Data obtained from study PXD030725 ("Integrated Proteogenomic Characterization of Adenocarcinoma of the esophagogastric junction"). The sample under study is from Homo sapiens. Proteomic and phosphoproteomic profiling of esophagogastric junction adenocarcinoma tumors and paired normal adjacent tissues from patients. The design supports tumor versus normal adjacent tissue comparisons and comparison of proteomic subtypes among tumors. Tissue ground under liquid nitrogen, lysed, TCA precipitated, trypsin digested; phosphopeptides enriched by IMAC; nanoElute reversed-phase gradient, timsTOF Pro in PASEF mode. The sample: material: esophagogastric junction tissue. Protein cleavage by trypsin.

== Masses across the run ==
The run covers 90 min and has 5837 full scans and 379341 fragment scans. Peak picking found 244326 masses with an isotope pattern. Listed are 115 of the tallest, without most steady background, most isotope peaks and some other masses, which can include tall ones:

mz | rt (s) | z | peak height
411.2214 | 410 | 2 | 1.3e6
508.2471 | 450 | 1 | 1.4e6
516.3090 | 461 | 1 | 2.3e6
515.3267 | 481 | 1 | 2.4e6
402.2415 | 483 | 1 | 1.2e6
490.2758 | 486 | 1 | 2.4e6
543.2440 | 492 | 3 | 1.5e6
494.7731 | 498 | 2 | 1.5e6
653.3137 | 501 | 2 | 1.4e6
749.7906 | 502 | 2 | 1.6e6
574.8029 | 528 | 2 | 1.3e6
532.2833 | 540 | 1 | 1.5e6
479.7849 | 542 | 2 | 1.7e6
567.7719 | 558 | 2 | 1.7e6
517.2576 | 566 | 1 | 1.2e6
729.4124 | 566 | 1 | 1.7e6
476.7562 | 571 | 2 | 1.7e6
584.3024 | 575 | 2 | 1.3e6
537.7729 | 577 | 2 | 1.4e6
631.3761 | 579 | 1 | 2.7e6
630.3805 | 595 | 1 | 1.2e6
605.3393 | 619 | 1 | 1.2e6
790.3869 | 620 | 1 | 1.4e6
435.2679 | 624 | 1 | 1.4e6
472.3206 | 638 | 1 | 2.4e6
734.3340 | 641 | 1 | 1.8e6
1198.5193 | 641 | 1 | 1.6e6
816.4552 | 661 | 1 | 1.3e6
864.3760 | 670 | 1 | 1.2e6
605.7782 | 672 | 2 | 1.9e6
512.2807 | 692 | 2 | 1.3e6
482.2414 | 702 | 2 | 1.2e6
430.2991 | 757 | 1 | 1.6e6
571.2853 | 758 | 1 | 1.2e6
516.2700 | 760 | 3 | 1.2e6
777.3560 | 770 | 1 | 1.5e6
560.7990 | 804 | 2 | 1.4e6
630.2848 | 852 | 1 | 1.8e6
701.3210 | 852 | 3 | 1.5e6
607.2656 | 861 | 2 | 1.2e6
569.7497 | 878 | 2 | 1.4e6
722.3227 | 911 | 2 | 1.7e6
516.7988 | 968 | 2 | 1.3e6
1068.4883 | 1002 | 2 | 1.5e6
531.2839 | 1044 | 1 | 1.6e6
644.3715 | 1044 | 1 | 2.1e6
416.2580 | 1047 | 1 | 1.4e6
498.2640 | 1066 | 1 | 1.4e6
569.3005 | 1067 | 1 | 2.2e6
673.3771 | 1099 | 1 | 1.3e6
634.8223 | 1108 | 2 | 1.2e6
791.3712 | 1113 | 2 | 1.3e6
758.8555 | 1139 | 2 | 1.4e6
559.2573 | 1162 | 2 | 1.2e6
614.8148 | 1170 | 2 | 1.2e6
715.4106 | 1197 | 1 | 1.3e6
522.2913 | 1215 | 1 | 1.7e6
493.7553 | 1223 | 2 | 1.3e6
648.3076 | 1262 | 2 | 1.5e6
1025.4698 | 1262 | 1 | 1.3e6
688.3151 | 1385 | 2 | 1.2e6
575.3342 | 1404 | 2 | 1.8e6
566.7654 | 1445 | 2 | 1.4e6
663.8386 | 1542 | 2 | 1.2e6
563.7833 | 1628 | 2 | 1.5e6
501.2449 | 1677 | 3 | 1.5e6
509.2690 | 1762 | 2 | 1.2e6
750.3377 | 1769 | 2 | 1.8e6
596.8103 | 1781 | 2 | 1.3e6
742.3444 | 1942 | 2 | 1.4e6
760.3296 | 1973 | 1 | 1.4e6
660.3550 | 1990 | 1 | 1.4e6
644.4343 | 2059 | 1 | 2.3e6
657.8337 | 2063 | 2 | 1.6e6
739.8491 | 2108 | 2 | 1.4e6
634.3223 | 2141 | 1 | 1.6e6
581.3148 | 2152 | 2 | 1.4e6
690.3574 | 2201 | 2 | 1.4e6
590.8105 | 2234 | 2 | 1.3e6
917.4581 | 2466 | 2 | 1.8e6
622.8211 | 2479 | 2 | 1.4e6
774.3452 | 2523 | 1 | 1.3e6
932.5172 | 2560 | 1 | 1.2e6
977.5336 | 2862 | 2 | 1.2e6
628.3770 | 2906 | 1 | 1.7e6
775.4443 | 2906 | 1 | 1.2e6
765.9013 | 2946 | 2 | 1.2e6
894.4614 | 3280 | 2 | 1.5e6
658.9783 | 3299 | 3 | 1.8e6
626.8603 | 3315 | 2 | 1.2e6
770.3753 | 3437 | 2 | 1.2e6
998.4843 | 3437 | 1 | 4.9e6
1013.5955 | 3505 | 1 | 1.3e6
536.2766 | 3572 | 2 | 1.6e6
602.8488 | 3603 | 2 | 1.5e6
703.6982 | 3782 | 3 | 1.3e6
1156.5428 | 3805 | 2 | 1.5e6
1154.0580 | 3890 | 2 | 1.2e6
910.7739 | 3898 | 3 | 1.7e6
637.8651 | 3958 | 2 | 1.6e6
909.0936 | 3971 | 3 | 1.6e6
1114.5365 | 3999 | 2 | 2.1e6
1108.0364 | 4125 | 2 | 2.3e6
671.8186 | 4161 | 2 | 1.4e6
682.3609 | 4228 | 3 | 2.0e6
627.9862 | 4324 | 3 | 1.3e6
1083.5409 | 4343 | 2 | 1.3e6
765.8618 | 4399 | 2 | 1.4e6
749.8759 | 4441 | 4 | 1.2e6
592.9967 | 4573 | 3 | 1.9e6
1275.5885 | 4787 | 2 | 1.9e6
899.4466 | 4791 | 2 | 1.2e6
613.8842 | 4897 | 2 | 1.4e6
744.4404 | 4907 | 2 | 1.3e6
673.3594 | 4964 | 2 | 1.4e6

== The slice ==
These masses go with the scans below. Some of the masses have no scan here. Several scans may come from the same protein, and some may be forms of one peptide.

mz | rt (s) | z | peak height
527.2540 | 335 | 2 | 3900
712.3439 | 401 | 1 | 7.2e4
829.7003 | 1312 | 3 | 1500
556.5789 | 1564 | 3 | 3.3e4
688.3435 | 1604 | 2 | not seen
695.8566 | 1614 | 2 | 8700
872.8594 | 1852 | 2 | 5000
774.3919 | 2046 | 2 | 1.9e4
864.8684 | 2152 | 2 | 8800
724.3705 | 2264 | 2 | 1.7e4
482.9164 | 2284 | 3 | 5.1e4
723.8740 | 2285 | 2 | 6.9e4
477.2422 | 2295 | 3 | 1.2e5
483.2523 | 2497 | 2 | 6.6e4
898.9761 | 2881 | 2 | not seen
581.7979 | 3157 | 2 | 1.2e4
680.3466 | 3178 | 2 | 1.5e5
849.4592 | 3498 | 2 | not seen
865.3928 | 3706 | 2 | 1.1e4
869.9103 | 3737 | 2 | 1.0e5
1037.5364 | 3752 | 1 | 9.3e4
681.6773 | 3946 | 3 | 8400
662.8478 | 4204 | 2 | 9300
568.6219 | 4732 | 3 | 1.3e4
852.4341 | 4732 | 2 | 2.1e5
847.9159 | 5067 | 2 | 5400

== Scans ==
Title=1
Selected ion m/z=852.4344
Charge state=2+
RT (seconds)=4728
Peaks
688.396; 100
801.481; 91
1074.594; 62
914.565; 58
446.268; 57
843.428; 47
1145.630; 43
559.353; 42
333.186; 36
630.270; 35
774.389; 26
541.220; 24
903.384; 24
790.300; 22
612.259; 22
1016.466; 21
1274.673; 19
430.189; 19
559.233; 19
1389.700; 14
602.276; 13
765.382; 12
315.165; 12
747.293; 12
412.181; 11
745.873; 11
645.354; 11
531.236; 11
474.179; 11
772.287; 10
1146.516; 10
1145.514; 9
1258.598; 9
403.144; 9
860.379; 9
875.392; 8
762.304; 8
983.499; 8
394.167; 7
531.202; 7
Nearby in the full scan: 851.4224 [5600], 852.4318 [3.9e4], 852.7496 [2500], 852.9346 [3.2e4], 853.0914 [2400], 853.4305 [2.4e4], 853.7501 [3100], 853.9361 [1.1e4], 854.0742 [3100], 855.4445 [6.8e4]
Best match: GVGTDEAC[+57.0215]LIEILASR
P(correct): 0.99
Protein: Annexin A11 (ANXA11, P50995)
Fragment assignments: 315.165 (b4+), 333.186 (y3+), 403.144 (int GTDE), 412.181 (b5-H2O+), 430.189 (b5+), 446.268 (y4+), 531.236 (a6+), 541.220 (b6-H2O+), 559.233 (b6+), 559.353 (y5+), 602.276 (a7+), 612.259 (b7-H2O+), 630.270 (b7+), 688.396 (y6+), 745.873 (y13++), 762.304 (a8+), 765.382 (y14-H2O++), 772.287 (b8-H2O+), 774.389 (y14++), 790.300 (b8+), 801.481 (y7+), 843.428 (p-H2O++), 875.392 (a9+), 903.384 (b9+), 914.565 (y8+), 1016.466 (b10+), 1074.594 (y9+), 1145.514 (b11+), 1145.630 (y10+), 1146.516 (b11+ iso1), 1258.598 (b12+), 1274.673 (y11+), 1389.700 (y12+)

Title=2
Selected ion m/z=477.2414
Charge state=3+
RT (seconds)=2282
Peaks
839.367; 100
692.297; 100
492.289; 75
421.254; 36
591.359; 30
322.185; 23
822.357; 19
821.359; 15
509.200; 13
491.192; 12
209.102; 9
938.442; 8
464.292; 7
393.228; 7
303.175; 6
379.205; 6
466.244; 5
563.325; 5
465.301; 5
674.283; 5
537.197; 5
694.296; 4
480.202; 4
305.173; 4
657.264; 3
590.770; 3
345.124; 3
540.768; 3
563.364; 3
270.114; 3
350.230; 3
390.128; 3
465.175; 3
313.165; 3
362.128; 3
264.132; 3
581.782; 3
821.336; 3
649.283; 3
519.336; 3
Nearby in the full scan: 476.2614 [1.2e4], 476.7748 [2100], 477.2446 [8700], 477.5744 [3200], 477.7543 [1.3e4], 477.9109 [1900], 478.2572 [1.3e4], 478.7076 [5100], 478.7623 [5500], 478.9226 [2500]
Best match: AHLVAVFN[-17.0265]EYQR
P(correct): 0.75
Protein: Annexin A11 (ANXA11, P50995), if the peptide is right
Fragment assignments: 209.102 (b2+), 303.175 (y2+), 322.185 (b3+), 390.128 (int N[-17.0265]EY), 421.254 (b4+), 466.244 (y3+), 492.289 (b5+), 537.197 (int FN[-17.0265]EY), 563.364 (a6+), 591.359 (b6+), 674.283 (y5-H2O+), 692.297 (y5+), 821.359 (y6-H2O+), 822.357 (y6-NH3+), 839.367 (y6+), 938.442 (y7+)

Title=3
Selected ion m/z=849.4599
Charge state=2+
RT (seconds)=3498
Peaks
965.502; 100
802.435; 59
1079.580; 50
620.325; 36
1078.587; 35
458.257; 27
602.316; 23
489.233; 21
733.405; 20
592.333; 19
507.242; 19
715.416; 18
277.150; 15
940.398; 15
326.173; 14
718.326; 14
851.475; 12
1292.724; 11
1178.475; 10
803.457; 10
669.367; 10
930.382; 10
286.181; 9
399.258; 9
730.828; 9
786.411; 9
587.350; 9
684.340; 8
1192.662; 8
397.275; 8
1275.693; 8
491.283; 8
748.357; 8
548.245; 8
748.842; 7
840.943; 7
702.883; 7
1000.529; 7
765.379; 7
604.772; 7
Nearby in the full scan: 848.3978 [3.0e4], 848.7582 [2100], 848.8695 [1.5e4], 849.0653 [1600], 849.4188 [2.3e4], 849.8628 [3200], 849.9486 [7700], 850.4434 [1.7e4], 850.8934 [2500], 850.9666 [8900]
Best match: YLETLLYSQQQLAK
P(correct): 0.99
Protein: Sorting nexin-1 (SNX1, Q13596)
Fragment assignments: 277.150 (b2+), 489.233 (b4-H2O+), 491.283 (int TLLY), 507.242 (b4+), 587.350 (y5+), 592.333 (a5+), 602.316 (b5-H2O+), 620.325 (b5+), 702.883 (y12-NH3++), 715.416 (y6+), 733.405 (b6+), 802.435 (y7+), 840.943 (p-NH3++), 965.502 (y8+), 1078.587 (y9+), 1275.693 (y11-NH3+), 1292.724 (y11+)

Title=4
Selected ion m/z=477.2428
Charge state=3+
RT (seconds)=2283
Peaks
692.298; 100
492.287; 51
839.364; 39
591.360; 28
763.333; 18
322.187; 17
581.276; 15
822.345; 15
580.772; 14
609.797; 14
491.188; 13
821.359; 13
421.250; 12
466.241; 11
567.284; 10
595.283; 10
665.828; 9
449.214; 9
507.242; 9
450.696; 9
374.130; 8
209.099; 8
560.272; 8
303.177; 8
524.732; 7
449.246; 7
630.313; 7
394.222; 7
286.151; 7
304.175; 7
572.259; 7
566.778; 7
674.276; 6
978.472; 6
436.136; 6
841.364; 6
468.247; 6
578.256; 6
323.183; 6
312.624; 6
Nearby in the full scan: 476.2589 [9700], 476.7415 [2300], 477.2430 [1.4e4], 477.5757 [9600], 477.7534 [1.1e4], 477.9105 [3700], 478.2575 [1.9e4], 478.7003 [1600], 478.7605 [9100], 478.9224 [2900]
Best match: no peptide assigned

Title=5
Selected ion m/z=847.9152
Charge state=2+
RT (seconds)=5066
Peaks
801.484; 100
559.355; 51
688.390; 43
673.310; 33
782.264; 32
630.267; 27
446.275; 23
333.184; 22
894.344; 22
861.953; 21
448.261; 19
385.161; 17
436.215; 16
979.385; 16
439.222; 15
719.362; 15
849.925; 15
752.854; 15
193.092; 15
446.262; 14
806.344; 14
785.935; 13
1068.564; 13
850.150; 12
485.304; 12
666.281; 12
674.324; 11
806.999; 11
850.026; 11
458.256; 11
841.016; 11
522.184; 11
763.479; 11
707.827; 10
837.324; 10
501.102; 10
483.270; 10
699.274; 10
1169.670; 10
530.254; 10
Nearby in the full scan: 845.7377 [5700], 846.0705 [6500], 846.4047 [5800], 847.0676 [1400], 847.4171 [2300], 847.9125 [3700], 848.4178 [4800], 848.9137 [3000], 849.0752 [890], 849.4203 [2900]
Best match: GVGTDEAC[+47.9847]LIEILASR
P(correct): 0.40
Protein: Annexin A11 (ANXA11, P50995), if the peptide is right
Fragment assignments: 333.184 (y3+), 446.275 (y4+), 559.355 (y5+), 630.267 (b7+), 688.390 (y6+), 801.484 (y7+), 894.344 (b9+)

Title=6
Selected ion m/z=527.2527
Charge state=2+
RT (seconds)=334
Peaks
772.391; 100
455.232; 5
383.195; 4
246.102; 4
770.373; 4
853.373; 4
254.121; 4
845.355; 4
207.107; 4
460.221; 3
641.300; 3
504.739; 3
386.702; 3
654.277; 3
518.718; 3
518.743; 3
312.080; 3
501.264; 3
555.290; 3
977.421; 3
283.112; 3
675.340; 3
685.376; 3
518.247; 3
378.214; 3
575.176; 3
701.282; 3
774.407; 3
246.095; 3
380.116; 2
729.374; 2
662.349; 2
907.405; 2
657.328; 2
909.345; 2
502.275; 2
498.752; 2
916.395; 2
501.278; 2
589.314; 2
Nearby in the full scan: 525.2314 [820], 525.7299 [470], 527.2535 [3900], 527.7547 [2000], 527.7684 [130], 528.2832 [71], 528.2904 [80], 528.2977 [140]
Best match: GSHPSSTPQR
P(correct): 0.99
Protein: Spermatogenesis-associated protein 20 (SPATA20, Q8TB22)
Fragment assignments: 254.121 (a3+), 386.702 (y7++), 455.232 (y8++), 498.752 (y9++), 501.278 (y4+), 518.247 (p-H2O++), 518.743 (p-NH3++), 654.277 (b7+), 657.328 (y6-H2O+), 675.340 (y6+), 772.391 (y7+)

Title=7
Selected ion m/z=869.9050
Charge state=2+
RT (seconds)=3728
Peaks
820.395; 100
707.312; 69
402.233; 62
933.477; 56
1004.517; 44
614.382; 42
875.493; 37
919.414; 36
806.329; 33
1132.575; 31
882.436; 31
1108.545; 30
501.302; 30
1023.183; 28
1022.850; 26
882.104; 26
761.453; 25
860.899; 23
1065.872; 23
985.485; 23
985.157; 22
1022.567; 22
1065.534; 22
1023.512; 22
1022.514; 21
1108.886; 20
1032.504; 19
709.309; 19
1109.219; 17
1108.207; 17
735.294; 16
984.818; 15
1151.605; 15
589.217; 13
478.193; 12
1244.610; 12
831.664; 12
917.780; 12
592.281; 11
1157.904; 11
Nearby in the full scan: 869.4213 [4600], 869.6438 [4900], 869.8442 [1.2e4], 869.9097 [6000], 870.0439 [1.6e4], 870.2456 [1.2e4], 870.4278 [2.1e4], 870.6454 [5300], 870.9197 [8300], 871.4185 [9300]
Best match: GFGTDEQAIIDC[+57.0215]LGSR
P(correct): 0.90
Protein: Annexin A11 (ANXA11, P50995)
Fragment assignments: 478.193 (b5+), 592.281 (y5+), 707.312 (y6+), 735.294 (b7+), 806.329 (b8+), 820.395 (y7+), 860.899 (p-H2O++), 919.414 (b9+), 933.477 (y8+), 1004.517 (y9+), 1032.504 (b10+), 1132.575 (y10+)

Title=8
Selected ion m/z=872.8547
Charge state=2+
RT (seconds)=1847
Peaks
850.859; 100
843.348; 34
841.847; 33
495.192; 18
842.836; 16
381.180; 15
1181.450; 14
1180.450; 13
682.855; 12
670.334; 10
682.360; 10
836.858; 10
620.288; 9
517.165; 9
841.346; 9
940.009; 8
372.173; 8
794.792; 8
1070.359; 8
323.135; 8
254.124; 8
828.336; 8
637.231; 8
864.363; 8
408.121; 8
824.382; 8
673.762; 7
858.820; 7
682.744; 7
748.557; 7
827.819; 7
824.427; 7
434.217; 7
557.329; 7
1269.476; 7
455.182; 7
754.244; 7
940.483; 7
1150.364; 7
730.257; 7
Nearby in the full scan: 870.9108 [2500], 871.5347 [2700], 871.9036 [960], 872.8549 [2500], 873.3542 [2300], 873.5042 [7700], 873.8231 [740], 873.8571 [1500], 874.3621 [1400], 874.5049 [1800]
Best match: unknown

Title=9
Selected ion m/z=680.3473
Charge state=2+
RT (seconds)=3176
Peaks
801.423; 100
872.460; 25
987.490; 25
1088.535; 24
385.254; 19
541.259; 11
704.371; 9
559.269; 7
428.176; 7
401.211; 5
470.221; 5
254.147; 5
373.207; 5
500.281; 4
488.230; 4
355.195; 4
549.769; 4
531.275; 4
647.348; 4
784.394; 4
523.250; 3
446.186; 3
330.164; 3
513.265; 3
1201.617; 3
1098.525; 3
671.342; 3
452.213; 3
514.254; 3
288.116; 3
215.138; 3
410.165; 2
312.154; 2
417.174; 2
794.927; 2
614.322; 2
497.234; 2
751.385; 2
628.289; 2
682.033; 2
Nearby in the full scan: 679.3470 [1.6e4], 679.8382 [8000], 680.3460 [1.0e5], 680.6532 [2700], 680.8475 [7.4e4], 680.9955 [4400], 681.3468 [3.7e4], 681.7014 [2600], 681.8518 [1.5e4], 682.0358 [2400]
Best match: GTITDAPGFDPLR
P(correct): 0.99
Protein: Annexin A11 (ANXA11, P50995)
Fragment assignments: 215.138 (int TI), 254.147 (b3-H2O+), 288.116 (int TDA), 312.154 (int ITD-H2O), 330.164 (int ITD), 355.195 (b4-H2O+), 373.207 (b4+), 385.254 (y3+), 401.211 (y7++), 417.174 (int PGFD), 470.221 (b5-H2O+), 488.230 (b5+), 500.281 (y4+), 531.275 (a6+), 541.259 (b6-H2O+), 559.269 (b6+), 647.348 (y5+), 671.342 (p-H2O++), 704.371 (y6+), 784.394 (y7-NH3+), 801.423 (y7+), 872.460 (y8+), 987.490 (y9+), 1088.535 (y10+), 1201.617 (y11+)

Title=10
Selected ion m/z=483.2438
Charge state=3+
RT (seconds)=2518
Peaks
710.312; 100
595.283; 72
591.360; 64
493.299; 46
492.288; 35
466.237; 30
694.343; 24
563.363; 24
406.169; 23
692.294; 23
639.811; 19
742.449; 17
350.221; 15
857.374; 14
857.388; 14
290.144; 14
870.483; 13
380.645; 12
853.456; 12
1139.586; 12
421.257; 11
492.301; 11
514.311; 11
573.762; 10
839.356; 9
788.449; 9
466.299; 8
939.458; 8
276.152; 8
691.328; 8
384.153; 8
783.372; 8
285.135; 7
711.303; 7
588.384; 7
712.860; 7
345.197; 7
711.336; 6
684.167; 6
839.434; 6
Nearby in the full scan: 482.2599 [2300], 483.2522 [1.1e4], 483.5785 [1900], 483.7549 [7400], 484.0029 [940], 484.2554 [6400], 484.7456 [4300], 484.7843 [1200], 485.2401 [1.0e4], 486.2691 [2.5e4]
Best match: AHLVAVFN[+0.9840]EYQR
P(correct): 0.99
Protein: Annexin A11 (ANXA11, P50995)
Fragment assignments: 421.257 (b4+), 466.237 (y3+), 492.288 (b5+), 563.363 (a6+), 591.360 (b6+), 595.283 (y4+), 692.294 (y5-H2O+), 710.312 (y5+), 839.356 (y6-H2O+), 853.456 (b8+), 857.374 (y6+)

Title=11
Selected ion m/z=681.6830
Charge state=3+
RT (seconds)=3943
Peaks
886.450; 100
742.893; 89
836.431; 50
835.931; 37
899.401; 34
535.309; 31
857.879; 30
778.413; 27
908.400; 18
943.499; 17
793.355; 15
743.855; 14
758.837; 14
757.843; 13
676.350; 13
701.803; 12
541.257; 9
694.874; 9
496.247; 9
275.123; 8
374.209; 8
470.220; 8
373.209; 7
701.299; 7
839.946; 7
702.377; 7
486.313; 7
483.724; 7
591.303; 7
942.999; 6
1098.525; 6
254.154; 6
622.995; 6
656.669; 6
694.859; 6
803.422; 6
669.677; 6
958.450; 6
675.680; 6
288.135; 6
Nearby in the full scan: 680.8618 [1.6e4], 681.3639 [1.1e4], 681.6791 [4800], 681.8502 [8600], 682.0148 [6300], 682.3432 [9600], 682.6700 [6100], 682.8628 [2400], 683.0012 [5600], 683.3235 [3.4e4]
Best match: GTITDAPGFDPLRDAEVLR
P(correct): 0.90
Protein: Annexin A11 (ANXA11, P50995)
Fragment assignments: 254.154 (b3-H2O+), 373.209 (b4+), 470.220 (b5-H2O+), 541.257 (b6-H2O+), 591.303 (y16+++), 675.680 (p-H2O+++), 702.377 (y6+), 742.893 (y13++), 778.413 (y14++), 835.931 (y15++), 836.431 (y15++ iso1), 886.450 (y16++), 942.999 (y17++)

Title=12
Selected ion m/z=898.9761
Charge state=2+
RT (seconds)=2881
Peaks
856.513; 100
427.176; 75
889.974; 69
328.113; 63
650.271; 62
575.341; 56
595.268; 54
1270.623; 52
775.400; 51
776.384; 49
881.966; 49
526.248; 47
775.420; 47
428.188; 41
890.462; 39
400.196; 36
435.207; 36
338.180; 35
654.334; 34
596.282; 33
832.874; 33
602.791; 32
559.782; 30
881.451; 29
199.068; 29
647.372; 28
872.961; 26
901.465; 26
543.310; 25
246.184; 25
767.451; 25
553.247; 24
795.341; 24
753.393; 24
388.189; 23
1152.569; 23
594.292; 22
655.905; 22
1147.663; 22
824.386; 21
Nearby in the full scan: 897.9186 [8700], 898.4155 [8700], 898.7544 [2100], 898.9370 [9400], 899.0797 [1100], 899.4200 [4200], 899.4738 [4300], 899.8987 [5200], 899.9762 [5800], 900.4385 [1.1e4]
Best match: TFNATDYKPIATIDVK
P(correct): 0.90
Protein: DDB1- and CUL4-associated factor 1 (DCAF1, Q9Y4B6)
Fragment assignments: 246.184 (y2+), 575.341 (y5+), 650.271 (b6+), 776.384 (b14++), 795.341 (b7-H2O+), 856.513 (y8+), 889.974 (p-H2O++), 890.462 (p-NH3++), 1147.663 (y10+)

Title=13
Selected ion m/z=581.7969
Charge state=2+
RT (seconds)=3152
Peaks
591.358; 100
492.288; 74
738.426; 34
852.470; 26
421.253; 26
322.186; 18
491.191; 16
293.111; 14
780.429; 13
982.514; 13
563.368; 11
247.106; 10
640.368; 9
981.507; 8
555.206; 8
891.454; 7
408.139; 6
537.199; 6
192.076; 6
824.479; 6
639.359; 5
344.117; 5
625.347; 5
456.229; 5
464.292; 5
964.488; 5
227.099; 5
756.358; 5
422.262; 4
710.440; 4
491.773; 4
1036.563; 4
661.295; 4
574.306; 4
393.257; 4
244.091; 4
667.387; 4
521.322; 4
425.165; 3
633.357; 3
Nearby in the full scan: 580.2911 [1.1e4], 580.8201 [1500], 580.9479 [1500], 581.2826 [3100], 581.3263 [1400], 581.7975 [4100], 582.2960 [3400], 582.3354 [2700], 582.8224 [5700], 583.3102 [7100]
Relative to scan 10, this peptide measures about 285.13 Da lighter. The peaks in common include scan 10's b4+, b5+ and b6+.
Best match: AHLVAVFNEY
P(correct): 0.99
Protein: Annexin A11 (ANXA11, P50995)
Fragment assignments: 244.091 (int NE), 293.111 (y2-H2O+), 322.186 (b3+), 393.257 (a4+), 408.139 (y3-NH3+), 421.253 (b4+), 425.165 (y3+), 492.288 (b5+), 555.206 (y4-NH3+), 591.358 (b6+), 738.426 (b7+), 824.479 (a8+), 852.470 (b8+), 964.488 (b9-NH3+), 981.507 (b9+)

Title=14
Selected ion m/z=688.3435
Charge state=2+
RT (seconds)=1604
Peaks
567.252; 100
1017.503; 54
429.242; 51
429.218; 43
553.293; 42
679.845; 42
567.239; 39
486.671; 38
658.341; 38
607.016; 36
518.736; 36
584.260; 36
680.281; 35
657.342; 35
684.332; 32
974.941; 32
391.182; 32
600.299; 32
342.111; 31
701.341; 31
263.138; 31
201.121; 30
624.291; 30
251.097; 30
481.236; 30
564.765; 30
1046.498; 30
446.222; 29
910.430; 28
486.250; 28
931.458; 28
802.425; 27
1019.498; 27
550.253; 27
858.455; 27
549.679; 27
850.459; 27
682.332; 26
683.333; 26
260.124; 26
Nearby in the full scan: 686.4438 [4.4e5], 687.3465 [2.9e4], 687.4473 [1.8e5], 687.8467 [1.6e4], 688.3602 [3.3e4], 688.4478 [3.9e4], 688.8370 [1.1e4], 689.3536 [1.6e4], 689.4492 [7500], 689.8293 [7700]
Best match: SATVSSSVPMPAGGK
P(correct): 0.90
Protein: Spermatogenesis-associated protein 20 (SPATA20, Q8TB22)
Fragment assignments: 260.124 (b3+), 429.242 (y5+), 446.222 (b5+), 600.299 (y13-H2O++), 657.342 (y7+), 679.845 (p-NH3++), 701.341 (b8-H2O+), 1017.503 (y11+)

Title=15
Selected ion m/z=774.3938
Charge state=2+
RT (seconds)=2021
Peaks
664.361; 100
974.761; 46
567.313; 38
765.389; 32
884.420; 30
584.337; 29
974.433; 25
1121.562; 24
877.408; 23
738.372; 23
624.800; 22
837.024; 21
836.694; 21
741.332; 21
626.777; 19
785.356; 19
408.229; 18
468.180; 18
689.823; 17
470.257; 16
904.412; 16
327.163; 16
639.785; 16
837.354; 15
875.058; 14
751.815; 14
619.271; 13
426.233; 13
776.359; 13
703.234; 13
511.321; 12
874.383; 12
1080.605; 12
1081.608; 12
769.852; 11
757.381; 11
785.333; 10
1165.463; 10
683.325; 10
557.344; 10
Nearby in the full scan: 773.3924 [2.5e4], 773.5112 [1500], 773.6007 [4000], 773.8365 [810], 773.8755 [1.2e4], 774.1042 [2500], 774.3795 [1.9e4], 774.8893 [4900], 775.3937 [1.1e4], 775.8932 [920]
Best match: HSQN[+0.9840]GFIVPPPPEK
P(correct): 0.85
Protein: Sorting nexin-1 (SNX1, Q13596)
Fragment assignments: 468.180 (b4+), 470.257 (y4+), 567.313 (y5+), 664.361 (y6+), 765.389 (p-H2O++), 785.356 (b7+), 884.420 (b8+), 1080.605 (y10+), 1081.608 (y10+ iso1)

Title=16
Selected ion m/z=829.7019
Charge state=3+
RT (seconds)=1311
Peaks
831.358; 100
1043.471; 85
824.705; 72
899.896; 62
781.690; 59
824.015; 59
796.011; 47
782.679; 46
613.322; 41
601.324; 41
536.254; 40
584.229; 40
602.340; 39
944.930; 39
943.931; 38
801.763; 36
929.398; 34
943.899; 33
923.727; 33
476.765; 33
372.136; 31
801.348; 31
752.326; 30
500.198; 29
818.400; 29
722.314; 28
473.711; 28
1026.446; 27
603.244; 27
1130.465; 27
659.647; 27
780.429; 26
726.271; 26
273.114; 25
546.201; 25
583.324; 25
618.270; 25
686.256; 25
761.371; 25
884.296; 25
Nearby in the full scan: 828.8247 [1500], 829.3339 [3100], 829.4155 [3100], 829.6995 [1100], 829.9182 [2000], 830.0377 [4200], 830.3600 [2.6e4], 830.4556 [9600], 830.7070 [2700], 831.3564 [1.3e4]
Best match: SGQEEASYNC[+57.0215]HNSAITHLEPSR
P(correct): 0.50
Protein: DDB1- and CUL4-associated factor 1 (DCAF1, Q9Y4B6), if the peptide is right
Fragment assignments: 273.114 (b3+), 476.765 (y8++), 583.324 (y5-H2O+), 584.229 (b6-H2O+), 601.324 (y5+), 761.371 (y13++), 781.690 (y20+++), 818.400 (y14++), 824.015 (p-NH3+++), 943.899 (b17++), 1043.471 (y18++)

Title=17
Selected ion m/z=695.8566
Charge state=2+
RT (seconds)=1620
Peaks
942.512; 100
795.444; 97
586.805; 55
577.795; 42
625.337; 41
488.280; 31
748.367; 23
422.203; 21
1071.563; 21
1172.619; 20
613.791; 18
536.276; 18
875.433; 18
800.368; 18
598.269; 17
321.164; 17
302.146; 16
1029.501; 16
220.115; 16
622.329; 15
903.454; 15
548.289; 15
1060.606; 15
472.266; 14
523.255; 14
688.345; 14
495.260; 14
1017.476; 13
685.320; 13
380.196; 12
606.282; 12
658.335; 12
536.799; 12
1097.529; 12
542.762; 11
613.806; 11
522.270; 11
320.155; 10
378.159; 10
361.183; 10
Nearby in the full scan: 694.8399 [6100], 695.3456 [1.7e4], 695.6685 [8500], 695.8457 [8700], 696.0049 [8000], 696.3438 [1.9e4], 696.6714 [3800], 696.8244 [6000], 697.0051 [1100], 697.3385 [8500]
Best match: FATEFVAHGGVQK
P(correct): 0.99
Protein: DDB1- and CUL4-associated factor 1 (DCAF1, Q9Y4B6)
Fragment assignments: 302.146 (b3-H2O+), 320.155 (b3+), 488.280 (y5+), 536.276 (y10++), 577.795 (y11-H2O++), 586.805 (y11++), 613.806 (b12-H2O++), 622.329 (y12++), 625.337 (y6+), 748.367 (b7-H2O+), 795.444 (y8+), 875.433 (a8+), 903.454 (b8+), 942.512 (y9+), 1017.476 (b10+), 1071.563 (y10+), 1172.619 (y11+)

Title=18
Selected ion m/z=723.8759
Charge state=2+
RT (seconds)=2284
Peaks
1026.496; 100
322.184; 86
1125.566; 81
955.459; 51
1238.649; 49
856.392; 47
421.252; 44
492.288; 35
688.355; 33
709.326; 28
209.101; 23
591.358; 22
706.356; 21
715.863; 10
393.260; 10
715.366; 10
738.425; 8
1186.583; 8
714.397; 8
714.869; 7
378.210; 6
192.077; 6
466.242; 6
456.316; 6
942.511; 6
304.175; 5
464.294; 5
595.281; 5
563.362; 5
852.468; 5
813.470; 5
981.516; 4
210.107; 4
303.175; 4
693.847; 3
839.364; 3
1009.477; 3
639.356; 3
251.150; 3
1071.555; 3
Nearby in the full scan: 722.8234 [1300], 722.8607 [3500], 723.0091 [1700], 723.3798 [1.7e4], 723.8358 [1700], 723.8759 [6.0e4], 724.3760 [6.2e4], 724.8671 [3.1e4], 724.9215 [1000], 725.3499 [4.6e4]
Compared with scan 10, the neutral mass is about 0.97 Da lighter. Shared peaks include scan 10's b4+, b5+, b6+, y3+ and y4+. Shifted by that mass: that scan's b8+ to 852.468, y5+ to 709.326, y6+ to 856.392.
Best match: AHLVAVFNEYQR
P(correct): 0.99
Protein: Annexin A11 (ANXA11, P50995)
Fragment assignments: 209.101 (b2+), 251.150 (int HL), 303.175 (y2+), 304.175 (b3-H2O+), 322.184 (b3+), 393.260 (a4+), 421.252 (b4+), 464.294 (a5+), 466.242 (y3+), 492.288 (b5+), 563.362 (a6+), 591.358 (b6+), 595.281 (y4+), 688.355 (y11++), 709.326 (y5+), 714.869 (p-H2O++), 715.366 (p-NH3++), 715.863 (p-NH3++ iso1), 738.425 (b7+), 839.364 (y6-NH3+), 852.468 (b8+), 856.392 (y6+), 955.459 (y7+), 981.516 (b9+), 1009.477 (y8-NH3+), 1026.496 (y8+), 1125.566 (y9+), 1238.649 (y10+)

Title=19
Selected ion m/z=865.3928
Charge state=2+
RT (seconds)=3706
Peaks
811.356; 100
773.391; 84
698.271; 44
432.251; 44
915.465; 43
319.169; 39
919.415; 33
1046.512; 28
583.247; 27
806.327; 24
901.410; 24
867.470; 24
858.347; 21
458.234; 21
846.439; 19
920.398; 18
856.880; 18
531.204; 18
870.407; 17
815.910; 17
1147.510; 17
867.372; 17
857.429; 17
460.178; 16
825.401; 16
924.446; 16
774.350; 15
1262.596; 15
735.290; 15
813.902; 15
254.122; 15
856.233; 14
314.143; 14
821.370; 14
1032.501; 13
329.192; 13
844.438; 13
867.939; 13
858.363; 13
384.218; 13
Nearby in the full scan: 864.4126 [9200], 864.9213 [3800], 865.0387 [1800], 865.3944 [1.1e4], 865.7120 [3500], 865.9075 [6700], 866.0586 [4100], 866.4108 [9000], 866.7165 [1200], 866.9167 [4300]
Best match: GFGTDEQAIIDC[+47.9847]LGSR
P(correct): 0.40
Protein: Annexin A11 (ANXA11, P50995), if the peptide is right
Fragment assignments: 319.169 (y3+), 432.251 (y4+), 460.178 (b5-H2O+), 583.247 (y5+), 698.271 (y6+), 735.290 (b7+), 806.327 (b8+), 811.356 (y7+), 856.880 (p-NH3++), 901.410 (b9-H2O+), 919.415 (b9+), 924.446 (y8+), 1032.501 (b10+), 1147.510 (b11+)

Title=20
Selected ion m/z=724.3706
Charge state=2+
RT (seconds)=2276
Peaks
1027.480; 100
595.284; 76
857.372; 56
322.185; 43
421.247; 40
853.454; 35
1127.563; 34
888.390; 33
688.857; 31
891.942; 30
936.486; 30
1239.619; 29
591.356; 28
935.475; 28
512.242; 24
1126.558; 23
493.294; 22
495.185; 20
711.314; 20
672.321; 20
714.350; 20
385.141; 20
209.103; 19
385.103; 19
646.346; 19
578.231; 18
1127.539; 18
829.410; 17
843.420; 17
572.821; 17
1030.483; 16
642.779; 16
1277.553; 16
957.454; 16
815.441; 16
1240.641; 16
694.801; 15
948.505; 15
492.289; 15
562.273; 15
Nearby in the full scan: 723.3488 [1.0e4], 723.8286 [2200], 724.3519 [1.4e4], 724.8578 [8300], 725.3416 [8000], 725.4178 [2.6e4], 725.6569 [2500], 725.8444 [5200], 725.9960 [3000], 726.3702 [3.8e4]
Same neutral mass as scan 10, in a different charge state, but 4 min earlier. The peaks in common include scan 10's b5+, b6+, b8+, y4+ and y6+.
Best match: AHLVAVFN[+0.9840]EYQR
P(correct): 0.99
Protein: Annexin A11 (ANXA11, P50995)
Fragment assignments: 209.103 (b2+), 322.185 (b3+), 492.289 (b5+), 591.356 (b6+), 595.284 (y4+), 688.857 (y11++), 853.454 (b8+), 857.372 (y6+), 1027.480 (y8+), 1126.558 (y9+), 1127.563 (b10-H2O+), 1239.619 (y10+)

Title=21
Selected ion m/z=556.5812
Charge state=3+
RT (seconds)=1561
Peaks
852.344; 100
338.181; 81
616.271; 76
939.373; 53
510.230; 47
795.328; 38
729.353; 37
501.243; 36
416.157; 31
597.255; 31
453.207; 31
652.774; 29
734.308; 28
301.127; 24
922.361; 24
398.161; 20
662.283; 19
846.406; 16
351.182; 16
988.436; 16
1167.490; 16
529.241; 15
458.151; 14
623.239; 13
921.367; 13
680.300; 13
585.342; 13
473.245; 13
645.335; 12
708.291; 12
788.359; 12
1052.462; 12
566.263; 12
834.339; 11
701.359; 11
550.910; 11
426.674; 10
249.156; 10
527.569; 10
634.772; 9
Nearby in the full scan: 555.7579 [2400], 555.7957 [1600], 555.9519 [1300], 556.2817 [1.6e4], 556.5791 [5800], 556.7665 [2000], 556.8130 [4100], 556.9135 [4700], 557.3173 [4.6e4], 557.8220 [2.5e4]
Best match: SLYHDISGDT[-18.0106]SGDYR
P(correct): 0.85
Protein: Annexin A11 (ANXA11, P50995)
Fragment assignments: 301.127 (int YH), 338.181 (y2+), 398.161 (y7++), 416.157 (int YHD), 426.674 (y8++), 453.207 (y3+), 473.245 (a4+), 501.243 (b4+), 510.230 (y4+), 527.569 (y14+++), 529.241 (int LYHD), 550.910 (p-NH3+++), 597.255 (y5+), 616.271 (b5+), 652.774 (y12++), 662.283 (y6-H2O+), 680.300 (y6+), 701.359 (a6+), 729.353 (b6+), 734.308 (y13++), 795.328 (y7+), 834.339 (y8-H2O+), 852.344 (y8+), 921.367 (y9-H2O+), 922.361 (y9-NH3+), 939.373 (y9+), 988.436 (b9+), 1052.462 (y10+), 1167.490 (y11+)

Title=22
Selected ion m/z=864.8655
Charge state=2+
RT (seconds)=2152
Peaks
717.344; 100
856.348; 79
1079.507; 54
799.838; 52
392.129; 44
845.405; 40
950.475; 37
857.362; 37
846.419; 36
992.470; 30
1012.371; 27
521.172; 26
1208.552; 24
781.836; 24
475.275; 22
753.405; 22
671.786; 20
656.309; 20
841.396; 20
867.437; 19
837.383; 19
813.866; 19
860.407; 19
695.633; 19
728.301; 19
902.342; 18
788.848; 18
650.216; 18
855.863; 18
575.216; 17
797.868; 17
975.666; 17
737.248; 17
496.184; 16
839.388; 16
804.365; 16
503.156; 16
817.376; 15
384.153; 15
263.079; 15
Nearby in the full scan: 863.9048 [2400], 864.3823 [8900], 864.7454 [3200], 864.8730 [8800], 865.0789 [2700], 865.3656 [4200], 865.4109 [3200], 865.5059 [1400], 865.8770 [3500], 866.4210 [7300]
Best match: MMEEESFQNEEIGR
P(correct): 0.90
Protein: Spermatogenesis-associated protein 20 (SPATA20, Q8TB22)
Fragment assignments: 392.129 (b3+), 503.156 (b4-H2O+), 521.172 (b4+), 650.216 (b5+), 717.344 (y6+), 737.248 (b6+), 845.405 (y7+), 855.863 (p-H2O++), 856.348 (p-NH3++), 992.470 (y8+), 1012.371 (b8+), 1079.507 (y9+), 1208.552 (y10+)

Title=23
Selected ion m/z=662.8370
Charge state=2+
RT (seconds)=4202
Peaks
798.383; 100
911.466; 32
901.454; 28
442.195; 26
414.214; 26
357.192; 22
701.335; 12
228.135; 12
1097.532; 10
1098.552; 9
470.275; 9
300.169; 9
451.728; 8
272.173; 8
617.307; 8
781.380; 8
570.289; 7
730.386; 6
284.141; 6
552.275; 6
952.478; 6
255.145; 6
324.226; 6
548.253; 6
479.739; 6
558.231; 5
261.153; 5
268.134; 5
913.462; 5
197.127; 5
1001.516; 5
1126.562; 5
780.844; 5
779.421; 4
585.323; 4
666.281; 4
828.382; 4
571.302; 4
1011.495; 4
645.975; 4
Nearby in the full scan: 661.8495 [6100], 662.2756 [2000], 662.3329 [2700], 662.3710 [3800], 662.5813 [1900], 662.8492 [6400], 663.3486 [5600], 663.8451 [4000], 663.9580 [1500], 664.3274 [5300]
Best match: NIWIPMKPYY
P(correct): 0.99
Protein: ATP synthase F(0) complex subunit j, mitochondrial (ATP5MJ, P56378)
Fragment assignments: 228.135 (b2+), 272.173 (int IW-CO), 300.169 (int IW), 357.192 (int PMK), 414.214 (b3+), 442.195 (y3+), 470.275 (int IPMK), 570.289 (y4+), 617.307 (int PMKPY), 701.335 (y5+), 798.383 (y6+), 911.466 (y7+), 1097.532 (y8+), 1126.562 (b9-NH3+)

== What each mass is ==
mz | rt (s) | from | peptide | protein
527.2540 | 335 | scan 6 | GSHPSSTPQR | SPATA20
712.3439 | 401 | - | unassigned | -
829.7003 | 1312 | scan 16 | SGQEEASYNC[+57.0215]HNSAITHLEPSR (uncertain) | DCAF1, if the peptide is right
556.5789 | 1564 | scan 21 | SLYHDISGDT[-18.0106]SGDYR | ANXA11
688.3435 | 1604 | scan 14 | SATVSSSVPMPAGGK | SPATA20
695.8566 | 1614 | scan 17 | FATEFVAHGGVQK | DCAF1
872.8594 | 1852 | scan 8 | unassigned | -
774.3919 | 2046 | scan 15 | HSQN[+0.9840]GFIVPPPPEK | SNX1
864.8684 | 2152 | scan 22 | MMEEESFQNEEIGR | SPATA20
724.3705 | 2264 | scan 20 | AHLVAVFN[+0.9840]EYQR | ANXA11
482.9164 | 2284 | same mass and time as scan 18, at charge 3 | AHLVAVFNEYQR | ANXA11
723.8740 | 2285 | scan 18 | AHLVAVFNEYQR | ANXA11
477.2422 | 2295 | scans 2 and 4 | AHLVAVFN[-17.0265]EYQR (uncertain) | ANXA11, if the peptide is right
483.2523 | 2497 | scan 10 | AHLVAVFN[+0.9840]EYQR | ANXA11
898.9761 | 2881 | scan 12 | TFNATDYKPIATIDVK | DCAF1
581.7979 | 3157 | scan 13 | AHLVAVFNEY | ANXA11
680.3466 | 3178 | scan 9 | GTITDAPGFDPLR | ANXA11
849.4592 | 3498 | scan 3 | YLETLLYSQQQLAK | SNX1
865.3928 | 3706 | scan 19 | GFGTDEQAIIDC[+47.9847]LGSR (only a guess) | ANXA11, if the peptide is right
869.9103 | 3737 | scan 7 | GFGTDEQAIIDC[+57.0215]LGSR | ANXA11
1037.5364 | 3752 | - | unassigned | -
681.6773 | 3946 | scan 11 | GTITDAPGFDPLRDAEVLR | ANXA11
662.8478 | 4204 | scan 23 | NIWIPMKPYY | ATP5MJ
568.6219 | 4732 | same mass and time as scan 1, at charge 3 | GVGTDEAC[+57.0215]LIEILASR | ANXA11
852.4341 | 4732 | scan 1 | GVGTDEAC[+57.0215]LIEILASR | ANXA11
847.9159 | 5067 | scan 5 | GVGTDEAC[+47.9847]LIEILASR (only a guess) | ANXA11, if the peptide is right

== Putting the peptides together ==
- Scans 1, 7, 9, 10, 11, 13, 18, 20 and 21: 7 peptides of Annexin A11 (ANXA11, P50995). These scans cover residues 192-210, 215-230, 287-302, 389-400 and 480-494 of its 505 residues. Scans 2, 5 and 19 may belong here too.
- Scans 3 and 15: 2 peptides of Sorting nexin-1 (SNX1, Q13596). These scans cover residues 201-214 and 496-509 of its 522 residues.
- Scans 6, 14 and 22: 3 peptides of Spermatogenesis-associated protein 20 (SPATA20, Q8TB22). These scans cover residues 36-60 and 115-128 of its 786 residues.
- Scans 12 and 17: 2 peptides of DDB1- and CUL4-associated factor 1 (DCAF1, Q9Y4B6). These scans cover residues 387-399 and 1336-1351 of its 1507 residues. Scan 16 may belong here too.